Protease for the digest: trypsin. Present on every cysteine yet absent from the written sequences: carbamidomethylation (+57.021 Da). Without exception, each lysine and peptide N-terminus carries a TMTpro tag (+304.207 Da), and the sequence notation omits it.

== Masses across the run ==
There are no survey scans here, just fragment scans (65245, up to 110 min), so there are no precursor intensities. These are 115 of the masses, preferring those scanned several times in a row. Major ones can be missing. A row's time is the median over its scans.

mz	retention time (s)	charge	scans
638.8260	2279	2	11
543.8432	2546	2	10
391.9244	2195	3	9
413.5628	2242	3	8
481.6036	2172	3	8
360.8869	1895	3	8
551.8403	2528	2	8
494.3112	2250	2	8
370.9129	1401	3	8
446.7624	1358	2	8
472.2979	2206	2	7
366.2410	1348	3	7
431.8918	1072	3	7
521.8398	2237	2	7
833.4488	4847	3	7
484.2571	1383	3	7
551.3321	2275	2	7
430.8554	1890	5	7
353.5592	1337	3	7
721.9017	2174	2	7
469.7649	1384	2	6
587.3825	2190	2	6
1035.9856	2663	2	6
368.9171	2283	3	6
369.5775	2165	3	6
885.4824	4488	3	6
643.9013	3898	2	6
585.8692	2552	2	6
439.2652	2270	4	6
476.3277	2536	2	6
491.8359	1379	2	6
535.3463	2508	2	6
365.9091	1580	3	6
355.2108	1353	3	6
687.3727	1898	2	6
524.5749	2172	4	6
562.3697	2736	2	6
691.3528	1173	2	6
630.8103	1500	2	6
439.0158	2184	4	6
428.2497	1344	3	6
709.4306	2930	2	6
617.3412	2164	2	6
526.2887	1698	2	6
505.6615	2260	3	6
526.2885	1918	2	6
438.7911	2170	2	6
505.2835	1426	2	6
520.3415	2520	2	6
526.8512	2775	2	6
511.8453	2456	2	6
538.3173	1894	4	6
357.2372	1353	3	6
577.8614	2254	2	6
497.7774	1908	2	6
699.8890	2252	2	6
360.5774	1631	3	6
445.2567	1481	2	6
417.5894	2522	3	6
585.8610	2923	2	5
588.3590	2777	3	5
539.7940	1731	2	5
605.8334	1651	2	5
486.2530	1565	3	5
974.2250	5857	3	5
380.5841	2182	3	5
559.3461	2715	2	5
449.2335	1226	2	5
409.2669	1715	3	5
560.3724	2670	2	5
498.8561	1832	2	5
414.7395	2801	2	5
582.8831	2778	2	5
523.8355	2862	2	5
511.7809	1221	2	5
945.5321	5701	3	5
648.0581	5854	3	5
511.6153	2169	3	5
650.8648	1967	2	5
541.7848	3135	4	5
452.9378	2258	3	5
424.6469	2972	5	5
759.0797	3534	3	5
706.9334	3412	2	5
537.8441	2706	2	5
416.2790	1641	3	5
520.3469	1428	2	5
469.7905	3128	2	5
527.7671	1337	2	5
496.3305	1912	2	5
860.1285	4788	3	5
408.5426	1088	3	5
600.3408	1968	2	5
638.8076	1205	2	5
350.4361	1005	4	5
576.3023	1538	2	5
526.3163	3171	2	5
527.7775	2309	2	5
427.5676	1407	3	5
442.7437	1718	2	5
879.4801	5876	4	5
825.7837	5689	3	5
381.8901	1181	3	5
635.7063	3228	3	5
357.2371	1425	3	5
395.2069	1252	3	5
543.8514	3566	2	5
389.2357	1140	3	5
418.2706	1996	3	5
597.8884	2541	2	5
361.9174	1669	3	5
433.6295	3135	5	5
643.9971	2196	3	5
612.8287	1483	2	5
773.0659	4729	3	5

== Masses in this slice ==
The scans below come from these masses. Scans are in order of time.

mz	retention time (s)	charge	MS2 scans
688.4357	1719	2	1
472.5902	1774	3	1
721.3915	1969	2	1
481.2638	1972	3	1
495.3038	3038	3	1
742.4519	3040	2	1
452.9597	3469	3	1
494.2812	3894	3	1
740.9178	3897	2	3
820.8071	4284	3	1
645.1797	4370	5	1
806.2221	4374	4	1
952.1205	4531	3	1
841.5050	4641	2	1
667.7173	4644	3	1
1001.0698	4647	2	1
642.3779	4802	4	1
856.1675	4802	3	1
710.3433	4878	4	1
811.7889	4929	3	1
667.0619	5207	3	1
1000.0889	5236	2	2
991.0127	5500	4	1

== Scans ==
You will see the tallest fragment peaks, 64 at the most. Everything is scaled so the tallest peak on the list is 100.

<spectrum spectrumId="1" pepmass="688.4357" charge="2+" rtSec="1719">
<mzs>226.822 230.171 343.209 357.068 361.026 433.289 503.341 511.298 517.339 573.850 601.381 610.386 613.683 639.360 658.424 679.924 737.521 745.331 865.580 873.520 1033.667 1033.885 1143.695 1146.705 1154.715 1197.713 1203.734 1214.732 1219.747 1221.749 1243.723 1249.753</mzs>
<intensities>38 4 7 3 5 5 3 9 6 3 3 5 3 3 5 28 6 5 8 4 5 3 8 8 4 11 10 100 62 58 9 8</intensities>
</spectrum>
Rank 1: KQPAPAR
Confidence in the match: high
Competing matches: nothing close
Identified fragments:
343.21  y3
511.30  y5
639.36  y6
737.52  b1
865.58  b2
1033.67  b4
517.34  b4²⁺
601.38  b6²⁺
679.92  prec-NH3²⁺

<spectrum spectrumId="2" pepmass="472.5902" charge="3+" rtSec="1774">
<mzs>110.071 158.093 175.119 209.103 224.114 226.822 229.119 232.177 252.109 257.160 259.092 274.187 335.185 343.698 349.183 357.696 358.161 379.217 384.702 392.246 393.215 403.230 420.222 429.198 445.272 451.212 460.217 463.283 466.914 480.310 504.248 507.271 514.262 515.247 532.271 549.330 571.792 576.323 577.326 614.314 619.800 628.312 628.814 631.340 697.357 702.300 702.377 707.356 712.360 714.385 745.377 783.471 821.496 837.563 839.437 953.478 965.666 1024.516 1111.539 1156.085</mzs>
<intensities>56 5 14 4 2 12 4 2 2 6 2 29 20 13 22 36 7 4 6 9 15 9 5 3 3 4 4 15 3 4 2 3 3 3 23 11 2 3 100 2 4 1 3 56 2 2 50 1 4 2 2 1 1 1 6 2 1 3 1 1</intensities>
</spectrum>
Rank 1: SANHAVEEVR
Confidence in the match: high
Competing matches: nothing close
Identified fragments:
175.12  y1
274.19  y2
403.23  y3
532.27  y4
631.34  y5
702.38  y6
839.44  y7
420.22  y7²⁺
953.48  y8
1024.52  y9
392.25  b1
463.28  b2
577.33  b3
714.39  b4
357.70  b4²⁺
393.22  b5²⁺
507.27  b7²⁺
571.79  b8²⁺
158.09  y1-NH3
257.16  y2-NH3
514.26  y4-H2O
515.25  y4-NH3
614.31  y5-NH3
504.25  y9-NH3²⁺
445.27  b2-H2O
697.36  b4-NH3
349.18  b4-NH3²⁺
384.70  b5-NH3²⁺
549.33  a3
466.91  prec-NH3³⁺
209.10  internal-HA
224.11  internal-NH-CO
229.12  internal-VE
252.11  internal-NH
259.09  internal-EE
358.16  internal-VEE
429.20  internal-AVEE
110.07  imm. H

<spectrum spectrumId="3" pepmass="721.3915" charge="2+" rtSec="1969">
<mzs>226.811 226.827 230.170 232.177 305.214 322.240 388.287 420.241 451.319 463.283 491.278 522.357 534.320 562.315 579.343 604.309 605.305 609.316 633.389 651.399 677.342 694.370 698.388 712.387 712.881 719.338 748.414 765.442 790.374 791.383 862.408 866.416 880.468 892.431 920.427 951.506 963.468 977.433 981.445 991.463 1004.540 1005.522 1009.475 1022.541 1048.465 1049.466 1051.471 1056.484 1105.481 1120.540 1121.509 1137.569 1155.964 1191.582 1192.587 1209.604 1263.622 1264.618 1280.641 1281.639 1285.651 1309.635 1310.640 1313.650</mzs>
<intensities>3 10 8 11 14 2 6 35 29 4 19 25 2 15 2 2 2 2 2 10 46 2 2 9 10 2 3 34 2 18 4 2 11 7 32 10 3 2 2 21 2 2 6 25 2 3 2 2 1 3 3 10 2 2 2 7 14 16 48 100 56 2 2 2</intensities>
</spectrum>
Rank 1: DAADNEAK
Confidence in the match: high
Competing matches: nothing close
Identified fragments:
451.32  y1
522.36  y2
651.40  y3
765.44  y4
880.47  y5
951.51  y6
1022.54  y7
420.24  b1
491.28  b2
562.32  b3
677.34  b4
791.38  b5
920.43  b6
991.46  b7
633.39  y3-H2O
748.41  y4-NH3
1004.54  y7-H2O
1005.52  y7-NH3
463.28  a2
534.32  a3
892.43  a6
963.47  a7
712.39  prec-H2O²⁺
712.88  prec-NH3²⁺
305.21  intact tag

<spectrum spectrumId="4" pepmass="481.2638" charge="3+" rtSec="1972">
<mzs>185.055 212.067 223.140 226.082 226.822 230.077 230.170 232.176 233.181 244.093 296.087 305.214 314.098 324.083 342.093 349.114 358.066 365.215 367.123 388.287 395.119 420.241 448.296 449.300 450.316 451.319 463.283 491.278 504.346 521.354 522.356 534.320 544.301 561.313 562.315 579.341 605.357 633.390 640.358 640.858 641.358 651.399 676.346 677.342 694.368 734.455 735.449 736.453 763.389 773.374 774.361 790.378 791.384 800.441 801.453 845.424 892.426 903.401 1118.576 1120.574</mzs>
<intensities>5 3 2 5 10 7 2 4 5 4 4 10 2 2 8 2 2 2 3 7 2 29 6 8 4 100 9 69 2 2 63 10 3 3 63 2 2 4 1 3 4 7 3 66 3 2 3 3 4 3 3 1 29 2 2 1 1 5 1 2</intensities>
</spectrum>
Same neutral mass as scan 3, in a different charge state and at about the same time. The peaks in common include that scan's b1, b2, b3, b4, b5, y1, y2 and y3.
Rank 1: DAADNEAK
Confidence in the match: high
Competing matches: nothing close
Identified fragments:
451.32  y1
522.36  y2
651.40  y3
420.24  b1
491.28  b2
562.32  b3
677.34  b4
791.38  b5
504.35  y2-H2O
633.39  y3-H2O
544.30  b3-H2O
773.37  b5-H2O
774.36  b5-NH3
903.40  b6-NH3
463.28  a2
534.32  a3
763.39  a5
226.08  internal-NE-H2O
230.08  internal-DN
244.09  internal-NE
305.21  intact tag

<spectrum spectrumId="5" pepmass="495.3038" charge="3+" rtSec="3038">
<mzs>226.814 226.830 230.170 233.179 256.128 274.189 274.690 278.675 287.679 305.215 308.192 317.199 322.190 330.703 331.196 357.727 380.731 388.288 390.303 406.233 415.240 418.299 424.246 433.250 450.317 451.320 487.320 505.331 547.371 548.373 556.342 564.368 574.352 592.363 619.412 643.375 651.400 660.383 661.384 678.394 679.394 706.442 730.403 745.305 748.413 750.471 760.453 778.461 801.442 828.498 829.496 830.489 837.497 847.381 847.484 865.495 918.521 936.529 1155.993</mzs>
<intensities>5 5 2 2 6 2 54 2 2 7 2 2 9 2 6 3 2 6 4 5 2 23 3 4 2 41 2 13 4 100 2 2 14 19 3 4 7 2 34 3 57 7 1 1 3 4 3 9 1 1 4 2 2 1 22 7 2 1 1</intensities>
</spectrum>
Rank 1: ISSSVSAPK
Confidence in the match: high
Competing matches: nothing close
Identified fragments:
451.32  y1
548.37  y2
274.69  y2²⁺
619.41  y3
706.44  y4
418.30  b1
505.33  b2
592.36  b3
679.39  b4
778.46  b5
865.50  b6
936.53  b7
487.32  b2-H2O
574.35  b3-H2O
661.38  b4-H2O
760.45  b5-H2O
847.48  b6-H2O
918.52  b7-H2O
390.30  a1
564.37  a3
651.40  a4
750.47  a5
837.50  a6
256.13  internal-SAP
305.22  intact tag

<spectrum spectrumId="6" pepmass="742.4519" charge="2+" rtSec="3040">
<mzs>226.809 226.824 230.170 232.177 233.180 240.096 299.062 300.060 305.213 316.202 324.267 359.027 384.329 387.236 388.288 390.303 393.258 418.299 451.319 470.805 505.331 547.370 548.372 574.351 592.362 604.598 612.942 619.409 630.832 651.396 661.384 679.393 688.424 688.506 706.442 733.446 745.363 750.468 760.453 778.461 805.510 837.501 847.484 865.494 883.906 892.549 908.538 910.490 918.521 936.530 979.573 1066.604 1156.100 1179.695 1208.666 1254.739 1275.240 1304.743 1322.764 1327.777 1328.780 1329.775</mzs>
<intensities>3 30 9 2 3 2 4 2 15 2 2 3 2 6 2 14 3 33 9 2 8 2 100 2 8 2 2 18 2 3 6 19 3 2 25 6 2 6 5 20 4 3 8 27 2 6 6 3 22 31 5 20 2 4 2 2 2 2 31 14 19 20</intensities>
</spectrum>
The same neutral mass as scan 5, at another charge and at about the same time. Recurring here: that scan's b4, b5, b6, b7, y1, y2, y3 and y4.
Rank 1: ISSSVSAPK
Confidence in the match: high
Competing matches: nothing close
Identified fragments:
451.32  y1
548.37  y2
619.41  y3
706.44  y4
805.51  y5
892.55  y6
979.57  y7
1066.60  y8
418.30  b1
505.33  b2
592.36  b3
679.39  b4
778.46  b5
865.49  b6
936.53  b7
688.42  y4-H2O
574.35  b3-H2O
661.38  b4-H2O
760.45  b5-H2O
847.48  b6-H2O
918.52  b7-H2O
390.30  a1
651.40  a4
750.47  a5
837.50  a6
908.54  a7
733.45  prec-H2O²⁺
305.21  intact tag

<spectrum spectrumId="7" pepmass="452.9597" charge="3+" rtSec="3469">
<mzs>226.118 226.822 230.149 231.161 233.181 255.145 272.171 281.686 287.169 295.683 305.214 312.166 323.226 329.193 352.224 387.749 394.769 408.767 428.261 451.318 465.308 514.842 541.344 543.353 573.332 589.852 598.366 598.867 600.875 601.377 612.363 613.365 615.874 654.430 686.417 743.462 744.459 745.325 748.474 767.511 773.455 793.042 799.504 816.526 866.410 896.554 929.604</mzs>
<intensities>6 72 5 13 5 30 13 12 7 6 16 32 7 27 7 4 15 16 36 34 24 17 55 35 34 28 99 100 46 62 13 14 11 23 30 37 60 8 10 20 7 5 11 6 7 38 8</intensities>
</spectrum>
Rank 1: RELILVGPR
Confidence in the match: high
Competing matches: nothing close
Identified fragments:
272.17  y2
329.19  y3
428.26  y4
541.34  y5
654.43  y6
767.51  y7
896.55  y8
231.16  b1²⁺
295.68  b2²⁺
352.22  b3²⁺
816.53  b4
408.77  b4²⁺
929.60  b5
465.31  b5²⁺
514.84  b6²⁺
543.35  b7²⁺
255.15  y2-NH3
312.17  y3-NH3
573.33  b2-NH3
287.17  b2-NH3²⁺
686.42  b3-NH3
799.50  b4-NH3
305.21  intact tag

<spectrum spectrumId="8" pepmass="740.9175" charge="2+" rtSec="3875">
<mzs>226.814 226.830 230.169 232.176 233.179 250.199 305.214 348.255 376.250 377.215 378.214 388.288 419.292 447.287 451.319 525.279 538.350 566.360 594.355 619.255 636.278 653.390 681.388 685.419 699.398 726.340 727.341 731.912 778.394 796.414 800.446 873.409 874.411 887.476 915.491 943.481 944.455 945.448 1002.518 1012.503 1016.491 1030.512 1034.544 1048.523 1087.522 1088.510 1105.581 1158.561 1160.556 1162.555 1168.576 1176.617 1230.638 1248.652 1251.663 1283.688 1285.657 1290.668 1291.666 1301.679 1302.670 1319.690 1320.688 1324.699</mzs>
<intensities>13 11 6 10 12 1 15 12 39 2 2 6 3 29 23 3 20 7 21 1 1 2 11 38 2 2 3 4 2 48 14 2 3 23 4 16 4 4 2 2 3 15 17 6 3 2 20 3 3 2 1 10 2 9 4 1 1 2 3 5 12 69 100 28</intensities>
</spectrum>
Rank 1: AAFSDFSK
Confidence in the match: high
Competing matches: nothing close
Identified fragments:
451.32  y1
538.35  y2
685.42  y3
800.45  y4
887.48  y5
1034.54  y6
1105.58  y7
376.25  b1
447.29  b2
594.36  b3
681.39  b4
796.41  b5
943.48  b6
1030.51  b7
1012.50  b7-H2O
348.26  a1
419.29  a2
566.36  a3
653.39  a4
915.49  a6
1002.52  a7
731.91  prec-H2O²⁺
305.21  intact tag

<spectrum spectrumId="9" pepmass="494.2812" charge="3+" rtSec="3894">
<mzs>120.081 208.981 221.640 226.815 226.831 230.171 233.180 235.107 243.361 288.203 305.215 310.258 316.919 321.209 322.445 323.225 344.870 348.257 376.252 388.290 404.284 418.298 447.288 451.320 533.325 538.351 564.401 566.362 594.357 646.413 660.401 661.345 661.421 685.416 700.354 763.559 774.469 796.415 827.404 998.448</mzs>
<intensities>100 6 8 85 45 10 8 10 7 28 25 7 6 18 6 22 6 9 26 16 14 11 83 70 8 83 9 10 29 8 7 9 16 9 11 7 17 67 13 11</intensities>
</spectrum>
The same neutral mass as scan 8, at another charge and at about the same time. The peaks in common include scan 8's b1, b2, b3, b5, y1, y2 and y3.
Rank 1: AAFSDFSK
Confidence in the match: high
Competing matches: nothing close
Identified fragments:
451.32  y1
538.35  y2
685.42  y3
376.25  b1
447.29  b2
594.36  b3
796.42  b5
348.26  a1
566.36  a3
235.11  internal-FS
120.08  imm. F
305.22  intact tag

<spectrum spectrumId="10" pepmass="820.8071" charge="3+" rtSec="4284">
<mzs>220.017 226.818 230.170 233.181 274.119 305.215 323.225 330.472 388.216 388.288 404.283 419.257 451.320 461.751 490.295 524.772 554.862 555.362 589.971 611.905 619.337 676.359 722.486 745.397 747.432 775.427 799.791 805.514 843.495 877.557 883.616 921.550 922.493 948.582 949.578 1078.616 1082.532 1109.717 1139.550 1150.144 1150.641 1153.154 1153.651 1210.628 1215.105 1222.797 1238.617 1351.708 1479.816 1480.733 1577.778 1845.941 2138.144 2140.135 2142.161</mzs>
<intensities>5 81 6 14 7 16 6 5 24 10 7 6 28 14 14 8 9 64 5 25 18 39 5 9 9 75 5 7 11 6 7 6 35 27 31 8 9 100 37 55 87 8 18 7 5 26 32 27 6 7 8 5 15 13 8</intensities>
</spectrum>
Rank 1: GGAEGVFCGVLPEKK
Confidence in the match: high
Competing matches: nothing close
Identified fragments:
451.32  y1
883.62  y2
1109.72  y4
555.36  y4²⁺
1222.80  y5
611.91  y5²⁺
843.50  y9²⁺
921.55  y11²⁺
419.26  b2
490.30  b3
619.34  b4
676.36  b5
775.43  b6
922.49  b7
1082.53  b8
1139.55  b9
1238.62  b10
1351.71  b11
747.43  a6
1210.63  a10
305.22  intact tag

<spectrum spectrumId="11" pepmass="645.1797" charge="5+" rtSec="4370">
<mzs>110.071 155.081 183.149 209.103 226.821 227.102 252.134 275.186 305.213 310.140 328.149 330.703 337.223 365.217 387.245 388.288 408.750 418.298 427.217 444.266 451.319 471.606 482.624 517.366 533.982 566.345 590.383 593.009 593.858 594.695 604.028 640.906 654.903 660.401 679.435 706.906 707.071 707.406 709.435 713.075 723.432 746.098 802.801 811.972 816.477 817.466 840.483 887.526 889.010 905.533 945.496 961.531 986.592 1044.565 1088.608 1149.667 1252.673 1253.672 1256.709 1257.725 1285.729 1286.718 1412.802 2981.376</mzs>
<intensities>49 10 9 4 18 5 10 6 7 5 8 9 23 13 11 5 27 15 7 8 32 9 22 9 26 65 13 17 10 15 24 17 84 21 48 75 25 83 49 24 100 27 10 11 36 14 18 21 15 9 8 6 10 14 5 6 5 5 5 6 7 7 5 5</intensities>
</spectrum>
Rank 1: LIDKTEHPGPLPETVVAHLDK
Confidence in the match: high
Competing matches: nothing close
Identified fragments:
451.32  y1
566.35  y2
679.44  y3
408.75  y4²⁺
887.53  y5
444.27  y5²⁺
986.59  y6
593.86  y8²⁺
1412.80  y10
706.91  y10²⁺
471.61  y10³⁺
811.97  y12²⁺
840.48  y13²⁺
889.01  y14²⁺
593.01  y14³⁺
418.30  b1
590.38  b5²⁺
654.90  b6²⁺
723.43  b7²⁺
482.62  b7³⁺
533.98  b9³⁺
905.53  b11²⁺
604.03  b11³⁺
713.08  b14³⁺
746.10  b15³⁺
802.80  b17³⁺
155.08  internal-PG
209.10  internal-AH
227.10  internal-PE
252.13  internal-PGP
310.14  internal-PET-H2O
328.15  internal-PET
365.22  internal-PGPL
427.22  internal-PETV
110.07  imm. H
305.21  intact tag
707.41  y10²⁺ iso1

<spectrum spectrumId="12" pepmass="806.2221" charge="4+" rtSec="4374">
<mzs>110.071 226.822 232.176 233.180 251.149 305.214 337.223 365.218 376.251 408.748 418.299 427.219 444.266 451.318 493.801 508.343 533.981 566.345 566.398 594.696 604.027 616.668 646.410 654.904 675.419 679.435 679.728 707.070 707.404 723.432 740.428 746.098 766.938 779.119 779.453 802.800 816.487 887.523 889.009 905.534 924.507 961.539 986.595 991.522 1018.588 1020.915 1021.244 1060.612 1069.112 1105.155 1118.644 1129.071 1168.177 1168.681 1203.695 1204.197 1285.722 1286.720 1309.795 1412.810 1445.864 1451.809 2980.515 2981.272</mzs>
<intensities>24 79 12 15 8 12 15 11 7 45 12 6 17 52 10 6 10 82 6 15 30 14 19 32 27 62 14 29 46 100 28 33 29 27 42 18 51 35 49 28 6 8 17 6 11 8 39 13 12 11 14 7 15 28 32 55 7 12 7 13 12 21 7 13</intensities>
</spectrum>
The same neutral mass as scan 11, at another charge and at about the same time. The peaks in common include that scan's y2, y3, y4²⁺, y5, y5²⁺, y6, y10 and y14²⁺.
Rank 1: LIDKTEHPGPLPETVVAHLDK
Confidence in the match: high
Competing matches: nothing close
Identified fragments:
451.32  y1
566.35  y2
679.44  y3
816.49  y4
408.75  y4²⁺
887.52  y5
444.27  y5²⁺
986.60  y6
493.80  y6²⁺
1412.81  y10
889.01  y14²⁺
418.30  b1
646.41  b3
654.90  b6²⁺
1445.86  b7
723.43  b7²⁺
533.98  b9³⁺
905.53  b11²⁺
604.03  b11³⁺
1018.59  b13²⁺
1069.11  b14²⁺
1118.64  b15²⁺
746.10  b15³⁺
1168.18  b16²⁺
779.12  b16³⁺
1203.70  b17²⁺
802.80  b17³⁺
251.15  internal-HL
365.22  internal-PGPL
427.22  internal-PETV
110.07  imm. H
305.21  intact tag
779.45  b16³⁺ iso1
1168.68  b16²⁺ iso1
1204.20  b17²⁺ iso1

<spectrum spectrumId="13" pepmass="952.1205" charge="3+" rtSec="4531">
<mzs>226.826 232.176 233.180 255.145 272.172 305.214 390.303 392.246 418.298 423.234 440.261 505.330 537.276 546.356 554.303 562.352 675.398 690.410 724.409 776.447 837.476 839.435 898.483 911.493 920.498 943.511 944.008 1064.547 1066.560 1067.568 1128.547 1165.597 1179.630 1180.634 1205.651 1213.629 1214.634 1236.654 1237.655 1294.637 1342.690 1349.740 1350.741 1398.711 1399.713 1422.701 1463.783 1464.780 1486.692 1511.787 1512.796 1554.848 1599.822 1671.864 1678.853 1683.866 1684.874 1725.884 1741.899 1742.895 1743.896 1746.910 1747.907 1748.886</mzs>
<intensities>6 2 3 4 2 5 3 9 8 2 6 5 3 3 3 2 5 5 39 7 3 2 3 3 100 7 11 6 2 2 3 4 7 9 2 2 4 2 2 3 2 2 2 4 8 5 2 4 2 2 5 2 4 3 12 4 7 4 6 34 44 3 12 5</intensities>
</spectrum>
Rank 1: SFGAM(ox)QTFNSSEMSAPQMQSVLR
Confidence in the match: very low
Competing matches: SFGAMQTFNSSEM(ox)SAPQMQSVLR - very low; SFGAMQTFNSSEMSAPQM(ox)QSVLR - very low
Identified fragments, assuming the first:
392.25  b1
305.21  intact tag
Another precursor seems to contribute: SLGQFNLDGINPAPR/2 at m/z 952.02, with y2 272.17, y4 440.26, b2 505.33, y5 554.30, b3 562.35, b4 690.41, y7 724.41, b5 837.48, y8 839.44, y10 1066.56, b8 1179.63, y11 1213.63, b9 1236.65, b10 1349.74, y13 1398.71, b11 1463.78, y14 1511.79

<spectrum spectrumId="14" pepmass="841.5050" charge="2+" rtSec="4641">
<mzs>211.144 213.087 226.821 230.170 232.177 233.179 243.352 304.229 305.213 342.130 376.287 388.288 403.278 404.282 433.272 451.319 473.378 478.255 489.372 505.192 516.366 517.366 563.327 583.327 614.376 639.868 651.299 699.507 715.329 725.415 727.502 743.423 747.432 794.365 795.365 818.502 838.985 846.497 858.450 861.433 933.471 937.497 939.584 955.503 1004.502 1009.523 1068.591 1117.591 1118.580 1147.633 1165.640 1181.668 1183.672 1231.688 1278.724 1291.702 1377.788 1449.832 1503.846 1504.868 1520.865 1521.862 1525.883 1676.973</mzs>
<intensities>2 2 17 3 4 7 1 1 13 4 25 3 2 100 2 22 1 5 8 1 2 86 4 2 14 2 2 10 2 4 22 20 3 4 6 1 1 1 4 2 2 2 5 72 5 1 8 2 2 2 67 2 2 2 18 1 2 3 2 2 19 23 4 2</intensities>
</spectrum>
Rank 1: VIPLPDEYK
Confidence in the match: high
Competing matches: nothing close
Identified fragments:
451.32  y1
614.38  y2
743.42  y3
858.45  y4
955.50  y5
478.26  y5²⁺
1068.59  y6
1165.64  y7
583.33  y7²⁺
1278.72  y8
639.87  y8²⁺
404.28  b1
517.37  b2
727.50  b4
939.58  b6
1231.69  b8
725.42  y3-H2O
937.50  y5-H2O
1147.63  y7-H2O
376.29  a1
489.37  a2
699.51  a4
211.14  internal-IP
213.09  internal-PD
342.13  internal-PDE
505.19  internal-PDEY
715.33  internal-PLPDEY
305.21  intact tag

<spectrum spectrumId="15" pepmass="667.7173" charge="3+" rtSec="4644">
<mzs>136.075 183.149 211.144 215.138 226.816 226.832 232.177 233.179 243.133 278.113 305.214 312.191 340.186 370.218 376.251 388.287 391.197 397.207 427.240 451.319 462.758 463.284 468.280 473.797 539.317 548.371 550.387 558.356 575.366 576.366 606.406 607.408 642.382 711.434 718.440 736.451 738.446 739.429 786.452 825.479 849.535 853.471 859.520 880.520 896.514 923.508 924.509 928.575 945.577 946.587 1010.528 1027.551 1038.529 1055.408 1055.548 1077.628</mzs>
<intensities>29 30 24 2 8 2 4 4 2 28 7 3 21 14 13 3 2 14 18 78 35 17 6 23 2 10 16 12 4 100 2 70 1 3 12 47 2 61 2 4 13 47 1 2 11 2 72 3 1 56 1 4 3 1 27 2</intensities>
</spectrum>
Rank 1: ASIYNAMPLEGVK
Confidence in the match: high
Competing matches: nothing close
Identified fragments:
451.32  y1
550.39  y2
607.41  y3
736.45  y4
849.54  y5
946.59  y6
473.80  y6²⁺
1077.63  y7
539.32  y7²⁺
376.25  b1
463.28  b2
576.37  b3
739.43  b4
853.47  b5
924.51  b6
1055.55  b7
718.44  y4-H2O
928.58  y6-H2O
558.36  b3-H2O
1038.53  b7-NH3
548.37  a3
711.43  a4
825.48  a5
896.51  a6
1027.55  a7
183.15  internal-PL-CO
211.14  internal-PL
215.14  internal-LE-CO
243.13  internal-LE
278.11  internal-YN
340.19  internal-PLE
391.20  internal-IYN
397.21  internal-PLEG
136.08  imm. Y
305.21  intact tag

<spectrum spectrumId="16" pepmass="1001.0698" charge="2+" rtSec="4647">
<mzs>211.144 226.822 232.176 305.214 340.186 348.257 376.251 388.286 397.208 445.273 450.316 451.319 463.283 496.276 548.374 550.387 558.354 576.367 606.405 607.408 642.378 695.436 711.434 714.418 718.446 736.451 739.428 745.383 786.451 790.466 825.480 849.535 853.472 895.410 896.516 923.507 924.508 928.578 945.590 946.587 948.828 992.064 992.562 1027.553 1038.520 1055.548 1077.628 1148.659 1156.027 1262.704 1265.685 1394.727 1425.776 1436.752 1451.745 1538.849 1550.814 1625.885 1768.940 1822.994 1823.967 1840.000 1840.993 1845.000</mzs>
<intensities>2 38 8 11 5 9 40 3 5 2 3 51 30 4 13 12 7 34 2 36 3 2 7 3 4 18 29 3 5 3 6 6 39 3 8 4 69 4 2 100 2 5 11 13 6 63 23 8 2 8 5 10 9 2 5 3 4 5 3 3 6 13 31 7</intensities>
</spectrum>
Same neutral mass as scan 15, in a different charge state and at about the same time. Recurring here: scan 15's b7, y1, y2, y3, y4, y5, y6 and y7.
Rank 1: ASIYNAMPLEGVK
Confidence in the match: high
Competing matches: nothing close
Identified fragments:
451.32  y1
550.39  y2
607.41  y3
736.45  y4
849.54  y5
946.59  y6
1077.63  y7
1148.66  y8
1262.70  y9
1425.78  y10
1538.85  y11
1625.89  y12
376.25  b1
463.28  b2
576.37  b3
739.43  b4
853.47  b5
924.51  b6
1055.55  b7
1265.69  b9
1394.73  b10
1451.75  b11
1550.81  b12
718.45  y4-H2O
928.58  y6-H2O
445.27  b2-H2O
558.35  b3-H2O
1038.52  b7-NH3
348.26  a1
548.37  a3
711.43  a4
825.48  a5
896.52  a6
1027.55  a7
992.06  prec-H2O²⁺
992.56  prec-NH3²⁺
211.14  internal-PL
340.19  internal-PLE
397.21  internal-PLEG
496.28  internal-PLEGV
305.21  intact tag

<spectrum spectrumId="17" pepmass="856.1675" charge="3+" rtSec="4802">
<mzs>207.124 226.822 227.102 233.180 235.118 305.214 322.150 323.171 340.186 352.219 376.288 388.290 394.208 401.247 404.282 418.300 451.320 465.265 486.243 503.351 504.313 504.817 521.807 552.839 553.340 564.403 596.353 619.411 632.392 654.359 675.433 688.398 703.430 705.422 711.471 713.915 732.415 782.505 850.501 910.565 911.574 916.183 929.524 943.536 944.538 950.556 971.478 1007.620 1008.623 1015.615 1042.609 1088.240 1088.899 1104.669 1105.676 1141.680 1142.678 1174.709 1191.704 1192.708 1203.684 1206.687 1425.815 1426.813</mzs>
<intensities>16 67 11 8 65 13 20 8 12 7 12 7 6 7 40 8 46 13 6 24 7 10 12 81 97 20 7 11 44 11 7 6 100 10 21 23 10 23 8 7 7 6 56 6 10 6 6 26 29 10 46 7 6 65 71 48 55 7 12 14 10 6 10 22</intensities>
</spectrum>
Rank 1: VVEAPELVPHSPPQAFLK
Confidence in the match: high
Competing matches: nothing close
Identified fragments:
451.32  y1
564.40  y2
711.47  y3
782.51  y4
910.57  y5
1007.62  y6
504.31  y6²⁺
1104.67  y7
552.84  y7²⁺
1191.70  y8
596.35  y8²⁺
1425.82  y10
404.28  b1
503.35  b2
632.39  b3
703.43  b4
929.52  b6
1042.61  b7
1141.68  b8
688.40  b10²⁺
376.29  a1
675.43  a4
207.12  internal-PH-CO
227.10  internal-PE
235.12  internal-PH
322.15  internal-PHS
323.17  internal-PPQ
340.19  internal-PEL
394.21  internal-PPQA
654.36  internal-PPQAFL
305.21  intact tag
553.34  y7²⁺ iso1
911.57  y5 iso1
1008.62  y6 iso1
1105.68  y7 iso1
1142.68  b8 iso1
1192.71  y8 iso1

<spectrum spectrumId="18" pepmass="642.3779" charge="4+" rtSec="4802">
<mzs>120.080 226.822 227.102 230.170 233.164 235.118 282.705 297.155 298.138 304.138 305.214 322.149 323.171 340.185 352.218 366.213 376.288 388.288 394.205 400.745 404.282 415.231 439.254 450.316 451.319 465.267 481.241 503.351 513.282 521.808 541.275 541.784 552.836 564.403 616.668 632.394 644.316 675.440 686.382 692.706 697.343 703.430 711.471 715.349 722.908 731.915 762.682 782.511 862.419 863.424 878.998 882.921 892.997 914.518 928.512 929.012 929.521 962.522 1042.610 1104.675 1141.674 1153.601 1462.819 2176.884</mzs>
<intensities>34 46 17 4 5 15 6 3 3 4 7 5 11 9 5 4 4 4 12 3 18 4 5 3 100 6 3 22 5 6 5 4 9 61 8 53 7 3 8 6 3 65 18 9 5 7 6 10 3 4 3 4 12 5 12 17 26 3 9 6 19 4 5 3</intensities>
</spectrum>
Same neutral mass as scan 17, in a different charge state and at about the same time. Recurring here: scan 17's b7, b8, y1, y2, y3, y4, y7 and y7²⁺.
Rank 1: VVEAPELVPHSPPQAFLK
Confidence in the match: high
Competing matches: nothing close
Identified fragments:
451.32  y1
564.40  y2
282.71  y2²⁺
711.47  y3
782.51  y4
1104.68  y7
552.84  y7²⁺
404.28  b1
503.35  b2
632.39  b3
703.43  b4
929.52  b6
1042.61  b7
1141.67  b8
1462.82  b11
731.92  b11²⁺
893.00  b14²⁺
928.51  b15²⁺
722.91  b11-H2O²⁺
376.29  a1
675.44  a4
227.10  internal-PE
235.12  internal-PH
297.16  internal-PQA
298.14  internal-EAP
304.14  internal-PHS-H2O
322.15  internal-PHS
323.17  internal-PPQ
340.19  internal-PEL
394.21  internal-PPQA
439.25  internal-PELV
541.28  internal-PPQAF
644.32  internal-PHSPPQ
120.08  imm. F
305.21  intact tag
929.01  b15²⁺ iso1

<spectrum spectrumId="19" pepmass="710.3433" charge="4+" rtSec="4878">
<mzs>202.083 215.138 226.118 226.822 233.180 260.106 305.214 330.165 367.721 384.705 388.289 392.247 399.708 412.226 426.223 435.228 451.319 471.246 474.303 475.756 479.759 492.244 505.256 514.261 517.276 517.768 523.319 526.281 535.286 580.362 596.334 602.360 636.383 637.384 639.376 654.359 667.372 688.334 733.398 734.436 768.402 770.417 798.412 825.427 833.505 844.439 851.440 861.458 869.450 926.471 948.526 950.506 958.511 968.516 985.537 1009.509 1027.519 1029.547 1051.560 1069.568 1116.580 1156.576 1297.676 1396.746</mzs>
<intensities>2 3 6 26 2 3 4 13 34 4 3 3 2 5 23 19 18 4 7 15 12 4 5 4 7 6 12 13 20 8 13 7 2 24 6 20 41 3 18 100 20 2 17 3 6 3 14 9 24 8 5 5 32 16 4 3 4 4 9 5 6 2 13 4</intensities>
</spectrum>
Rank 1: SFGAMQTFNSSEMSAPQMQSVLR
Confidence in the match: high
Competing matches: nothing close
Identified fragments:
474.30  y4
602.36  y5
733.40  y6
861.46  y7
958.51  y8
479.76  y8²⁺
1029.55  y9
1116.58  y10
392.25  b1
596.33  b3
667.37  b4
798.41  b5
926.47  b6
1027.52  b7
844.44  y7-NH3
471.25  y8-NH3²⁺
1009.51  b7-H2O
1156.58  b8-H2O
639.38  a4
770.42  a5
260.11  internal-GAM
305.21  intact tag
Another precursor seems to contribute: FAMNTVTLDVPGEK/3 at m/z 710.73, with y1 451.32, b2 523.32, y2 580.36, y3 637.38, b3 654.36, y4 734.44, b4 768.40, y5 833.51, b5 869.45, y6 948.53, b6 968.52, b7 1069.57, b9 1297.68, b10 1396.75

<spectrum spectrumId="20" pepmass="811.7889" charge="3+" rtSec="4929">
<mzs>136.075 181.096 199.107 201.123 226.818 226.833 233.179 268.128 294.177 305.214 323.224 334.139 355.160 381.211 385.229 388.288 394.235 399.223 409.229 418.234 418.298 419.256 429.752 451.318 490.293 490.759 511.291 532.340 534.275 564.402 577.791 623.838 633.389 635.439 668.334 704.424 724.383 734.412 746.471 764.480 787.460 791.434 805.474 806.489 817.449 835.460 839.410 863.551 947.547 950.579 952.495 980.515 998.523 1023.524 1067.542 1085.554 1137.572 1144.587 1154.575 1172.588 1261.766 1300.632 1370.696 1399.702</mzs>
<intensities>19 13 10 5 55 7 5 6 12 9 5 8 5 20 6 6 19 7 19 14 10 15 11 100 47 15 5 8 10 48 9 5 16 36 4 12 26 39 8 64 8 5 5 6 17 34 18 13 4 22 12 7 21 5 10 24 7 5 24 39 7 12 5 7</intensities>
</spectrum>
Rank 1: NAPFTYSSPTLSVEALK
Confidence in the match: high
Competing matches: nothing close
Identified fragments:
451.32  y1
564.40  y2
635.44  y3
764.48  y4
863.55  y5
950.58  y6
532.34  y7²⁺
1261.77  y9
419.26  b1
490.29  b2
734.41  b4
835.46  b5
998.52  b6
1085.55  b7
1172.59  b8
1370.70  b10
746.47  y4-H2O
791.43  y12-NH3²⁺
817.45  b5-H2O
980.52  b6-H2O
1067.54  b7-H2O
1154.58  b8-H2O
1144.59  a8
181.10  internal-PT-H2O
199.11  internal-PT
201.12  internal-LS
399.22  internal-SPTL
136.08  imm. Y
305.21  intact tag

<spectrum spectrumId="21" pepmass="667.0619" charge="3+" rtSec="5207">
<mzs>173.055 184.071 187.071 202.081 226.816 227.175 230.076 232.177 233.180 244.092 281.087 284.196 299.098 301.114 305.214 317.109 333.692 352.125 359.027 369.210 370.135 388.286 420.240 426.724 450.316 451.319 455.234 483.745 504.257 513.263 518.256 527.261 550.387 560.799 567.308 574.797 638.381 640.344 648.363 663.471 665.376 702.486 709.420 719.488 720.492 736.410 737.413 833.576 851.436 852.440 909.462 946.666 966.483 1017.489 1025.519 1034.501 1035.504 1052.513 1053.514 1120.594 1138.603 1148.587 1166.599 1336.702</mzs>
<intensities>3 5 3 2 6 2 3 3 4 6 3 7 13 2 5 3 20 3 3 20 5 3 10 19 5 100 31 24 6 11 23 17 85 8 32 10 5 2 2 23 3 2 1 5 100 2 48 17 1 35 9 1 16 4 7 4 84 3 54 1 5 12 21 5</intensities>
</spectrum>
Rank 1: DFVADGGSLIGLVK
Confidence in the match: high
Competing matches: nothing close
Identified fragments:
451.32  y1
550.39  y2
663.47  y3
720.49  y4
833.58  y5
946.67  y6
420.24  b1
567.31  b2
737.41  b4
852.44  b5
909.46  b6
966.48  b7
1053.51  b8
1166.60  b9
1336.70  b11
702.49  y4-H2O
648.36  b3-H2O
1035.50  b8-H2O
1148.59  b9-H2O
638.38  a3
709.42  a4
1025.52  a8
1138.60  a9
173.06  internal-DG
184.07  internal-GGS-H2O
187.07  internal-AD
202.08  internal-GGS
227.18  internal-LI
230.08  internal-DGG
244.09  internal-ADG
284.20  internal-LIG
301.11  internal-ADGG
317.11  internal-DGGS
305.21  intact tag

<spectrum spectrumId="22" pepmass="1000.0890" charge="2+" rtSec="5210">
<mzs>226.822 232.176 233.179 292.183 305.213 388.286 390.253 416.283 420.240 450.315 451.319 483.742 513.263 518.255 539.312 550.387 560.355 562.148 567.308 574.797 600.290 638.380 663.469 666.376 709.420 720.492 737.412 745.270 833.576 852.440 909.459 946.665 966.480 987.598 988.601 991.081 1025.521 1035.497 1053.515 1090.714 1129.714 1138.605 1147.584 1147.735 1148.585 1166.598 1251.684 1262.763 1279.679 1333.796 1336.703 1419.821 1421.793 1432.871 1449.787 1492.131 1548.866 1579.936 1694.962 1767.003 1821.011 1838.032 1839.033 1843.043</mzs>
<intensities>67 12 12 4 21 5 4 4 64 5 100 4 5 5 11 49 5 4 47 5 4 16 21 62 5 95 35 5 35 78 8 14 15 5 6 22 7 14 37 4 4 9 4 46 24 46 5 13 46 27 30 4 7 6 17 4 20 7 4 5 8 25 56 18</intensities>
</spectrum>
Same neutral mass as scan 21, in a different charge state and at about the same time. Recurring here: scan 21's b9, b11, y1, y2, y3, y4, y5 and y6.
Rank 1: DFVADGGSLIGLVK
Confidence in the match: high
Competing matches: nothing close
Identified fragments:
451.32  y1
550.39  y2
663.47  y3
720.49  y4
833.58  y5
946.67  y6
1090.71  y8
1147.74  y9
1262.76  y10
1333.80  y11
1432.87  y12
1579.94  y13
420.24  b1
567.31  b2
666.38  b3
737.41  b4
852.44  b5
909.46  b6
966.48  b7
1053.52  b8
1166.60  b9
1279.68  b10
1336.70  b11
1449.79  b12
1548.87  b13
1129.71  y9-H2O
1035.50  b8-H2O
1148.59  b9-H2O
539.31  a2
638.38  a3
709.42  a4
1025.52  a8
1138.61  a9
1251.68  a10
1421.79  a12
991.08  prec-H2O²⁺
305.21  intact tag

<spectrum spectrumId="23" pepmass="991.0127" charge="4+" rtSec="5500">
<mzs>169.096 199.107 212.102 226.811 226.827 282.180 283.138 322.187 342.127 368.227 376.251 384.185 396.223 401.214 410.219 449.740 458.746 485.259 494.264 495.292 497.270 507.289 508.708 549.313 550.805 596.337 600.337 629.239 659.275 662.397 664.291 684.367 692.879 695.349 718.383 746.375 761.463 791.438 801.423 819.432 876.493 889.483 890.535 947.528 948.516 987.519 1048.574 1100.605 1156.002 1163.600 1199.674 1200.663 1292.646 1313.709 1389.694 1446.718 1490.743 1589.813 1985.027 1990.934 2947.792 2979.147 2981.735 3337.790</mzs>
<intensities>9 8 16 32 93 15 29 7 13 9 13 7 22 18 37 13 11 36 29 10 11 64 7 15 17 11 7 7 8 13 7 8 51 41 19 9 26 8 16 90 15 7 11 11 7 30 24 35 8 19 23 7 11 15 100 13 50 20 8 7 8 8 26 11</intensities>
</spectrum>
Rank 1: AMPNTPALVNAGM(ox)TSVTPNALVTPEDTADVLNIFR
Confidence in the match: high
Competing matches: nothing close
Identified fragments:
322.19  y2
549.31  y4
662.40  y5
761.46  y6
876.49  y7
947.53  y8
1048.57  y9
1163.60  y10
1292.65  y11
1389.69  y12
695.35  y12²⁺
1490.74  y13
1589.81  y14
1985.03  y18
376.25  b1
507.29  b2
718.38  b4
819.43  b5
987.52  b7
1100.61  b8
1199.67  b9
1313.71  b10
801.42  b5-H2O
791.44  a5
169.10  internal-PA
199.11  internal-TP
212.10  internal-PN
282.18  internal-PAL
283.14  internal-PNA
342.13  internal-PED
384.19  internal-NTPA
396.22  internal-PNAL
495.29  internal-PALVN
596.34  internal-PNALVT
629.24  internal-PEDTAD

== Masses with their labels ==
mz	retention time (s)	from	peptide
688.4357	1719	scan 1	KQPAPAR
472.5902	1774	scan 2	SANHAVEEVR
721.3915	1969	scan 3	DAADNEAK
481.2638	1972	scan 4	DAADNEAK
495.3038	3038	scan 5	ISSSVSAPK
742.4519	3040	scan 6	ISSSVSAPK
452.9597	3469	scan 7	RELILVGPR
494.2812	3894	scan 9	AAFSDFSK
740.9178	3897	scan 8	AAFSDFSK
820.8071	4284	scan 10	GGAEGVFCGVLPEKK
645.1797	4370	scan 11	LIDKTEHPGPLPETVVAHLDK
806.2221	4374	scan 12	LIDKTEHPGPLPETVVAHLDK
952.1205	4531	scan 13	SFGAM(ox)QTFNSSEMSAPQMQSVLR (only a guess)
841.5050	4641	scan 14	VIPLPDEYK
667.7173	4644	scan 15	ASIYNAMPLEGVK
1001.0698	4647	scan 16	ASIYNAMPLEGVK
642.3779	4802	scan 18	VVEAPELVPHSPPQAFLK
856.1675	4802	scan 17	VVEAPELVPHSPPQAFLK
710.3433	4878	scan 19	SFGAMQTFNSSEMSAPQMQSVLR
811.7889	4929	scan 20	NAPFTYSSPTLSVEALK
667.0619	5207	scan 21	DFVADGGSLIGLVK
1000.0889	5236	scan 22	DFVADGGSLIGLVK
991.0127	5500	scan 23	AMPNTPALVNAGM(ox)TSVTPNALVTPEDTADVLNIFR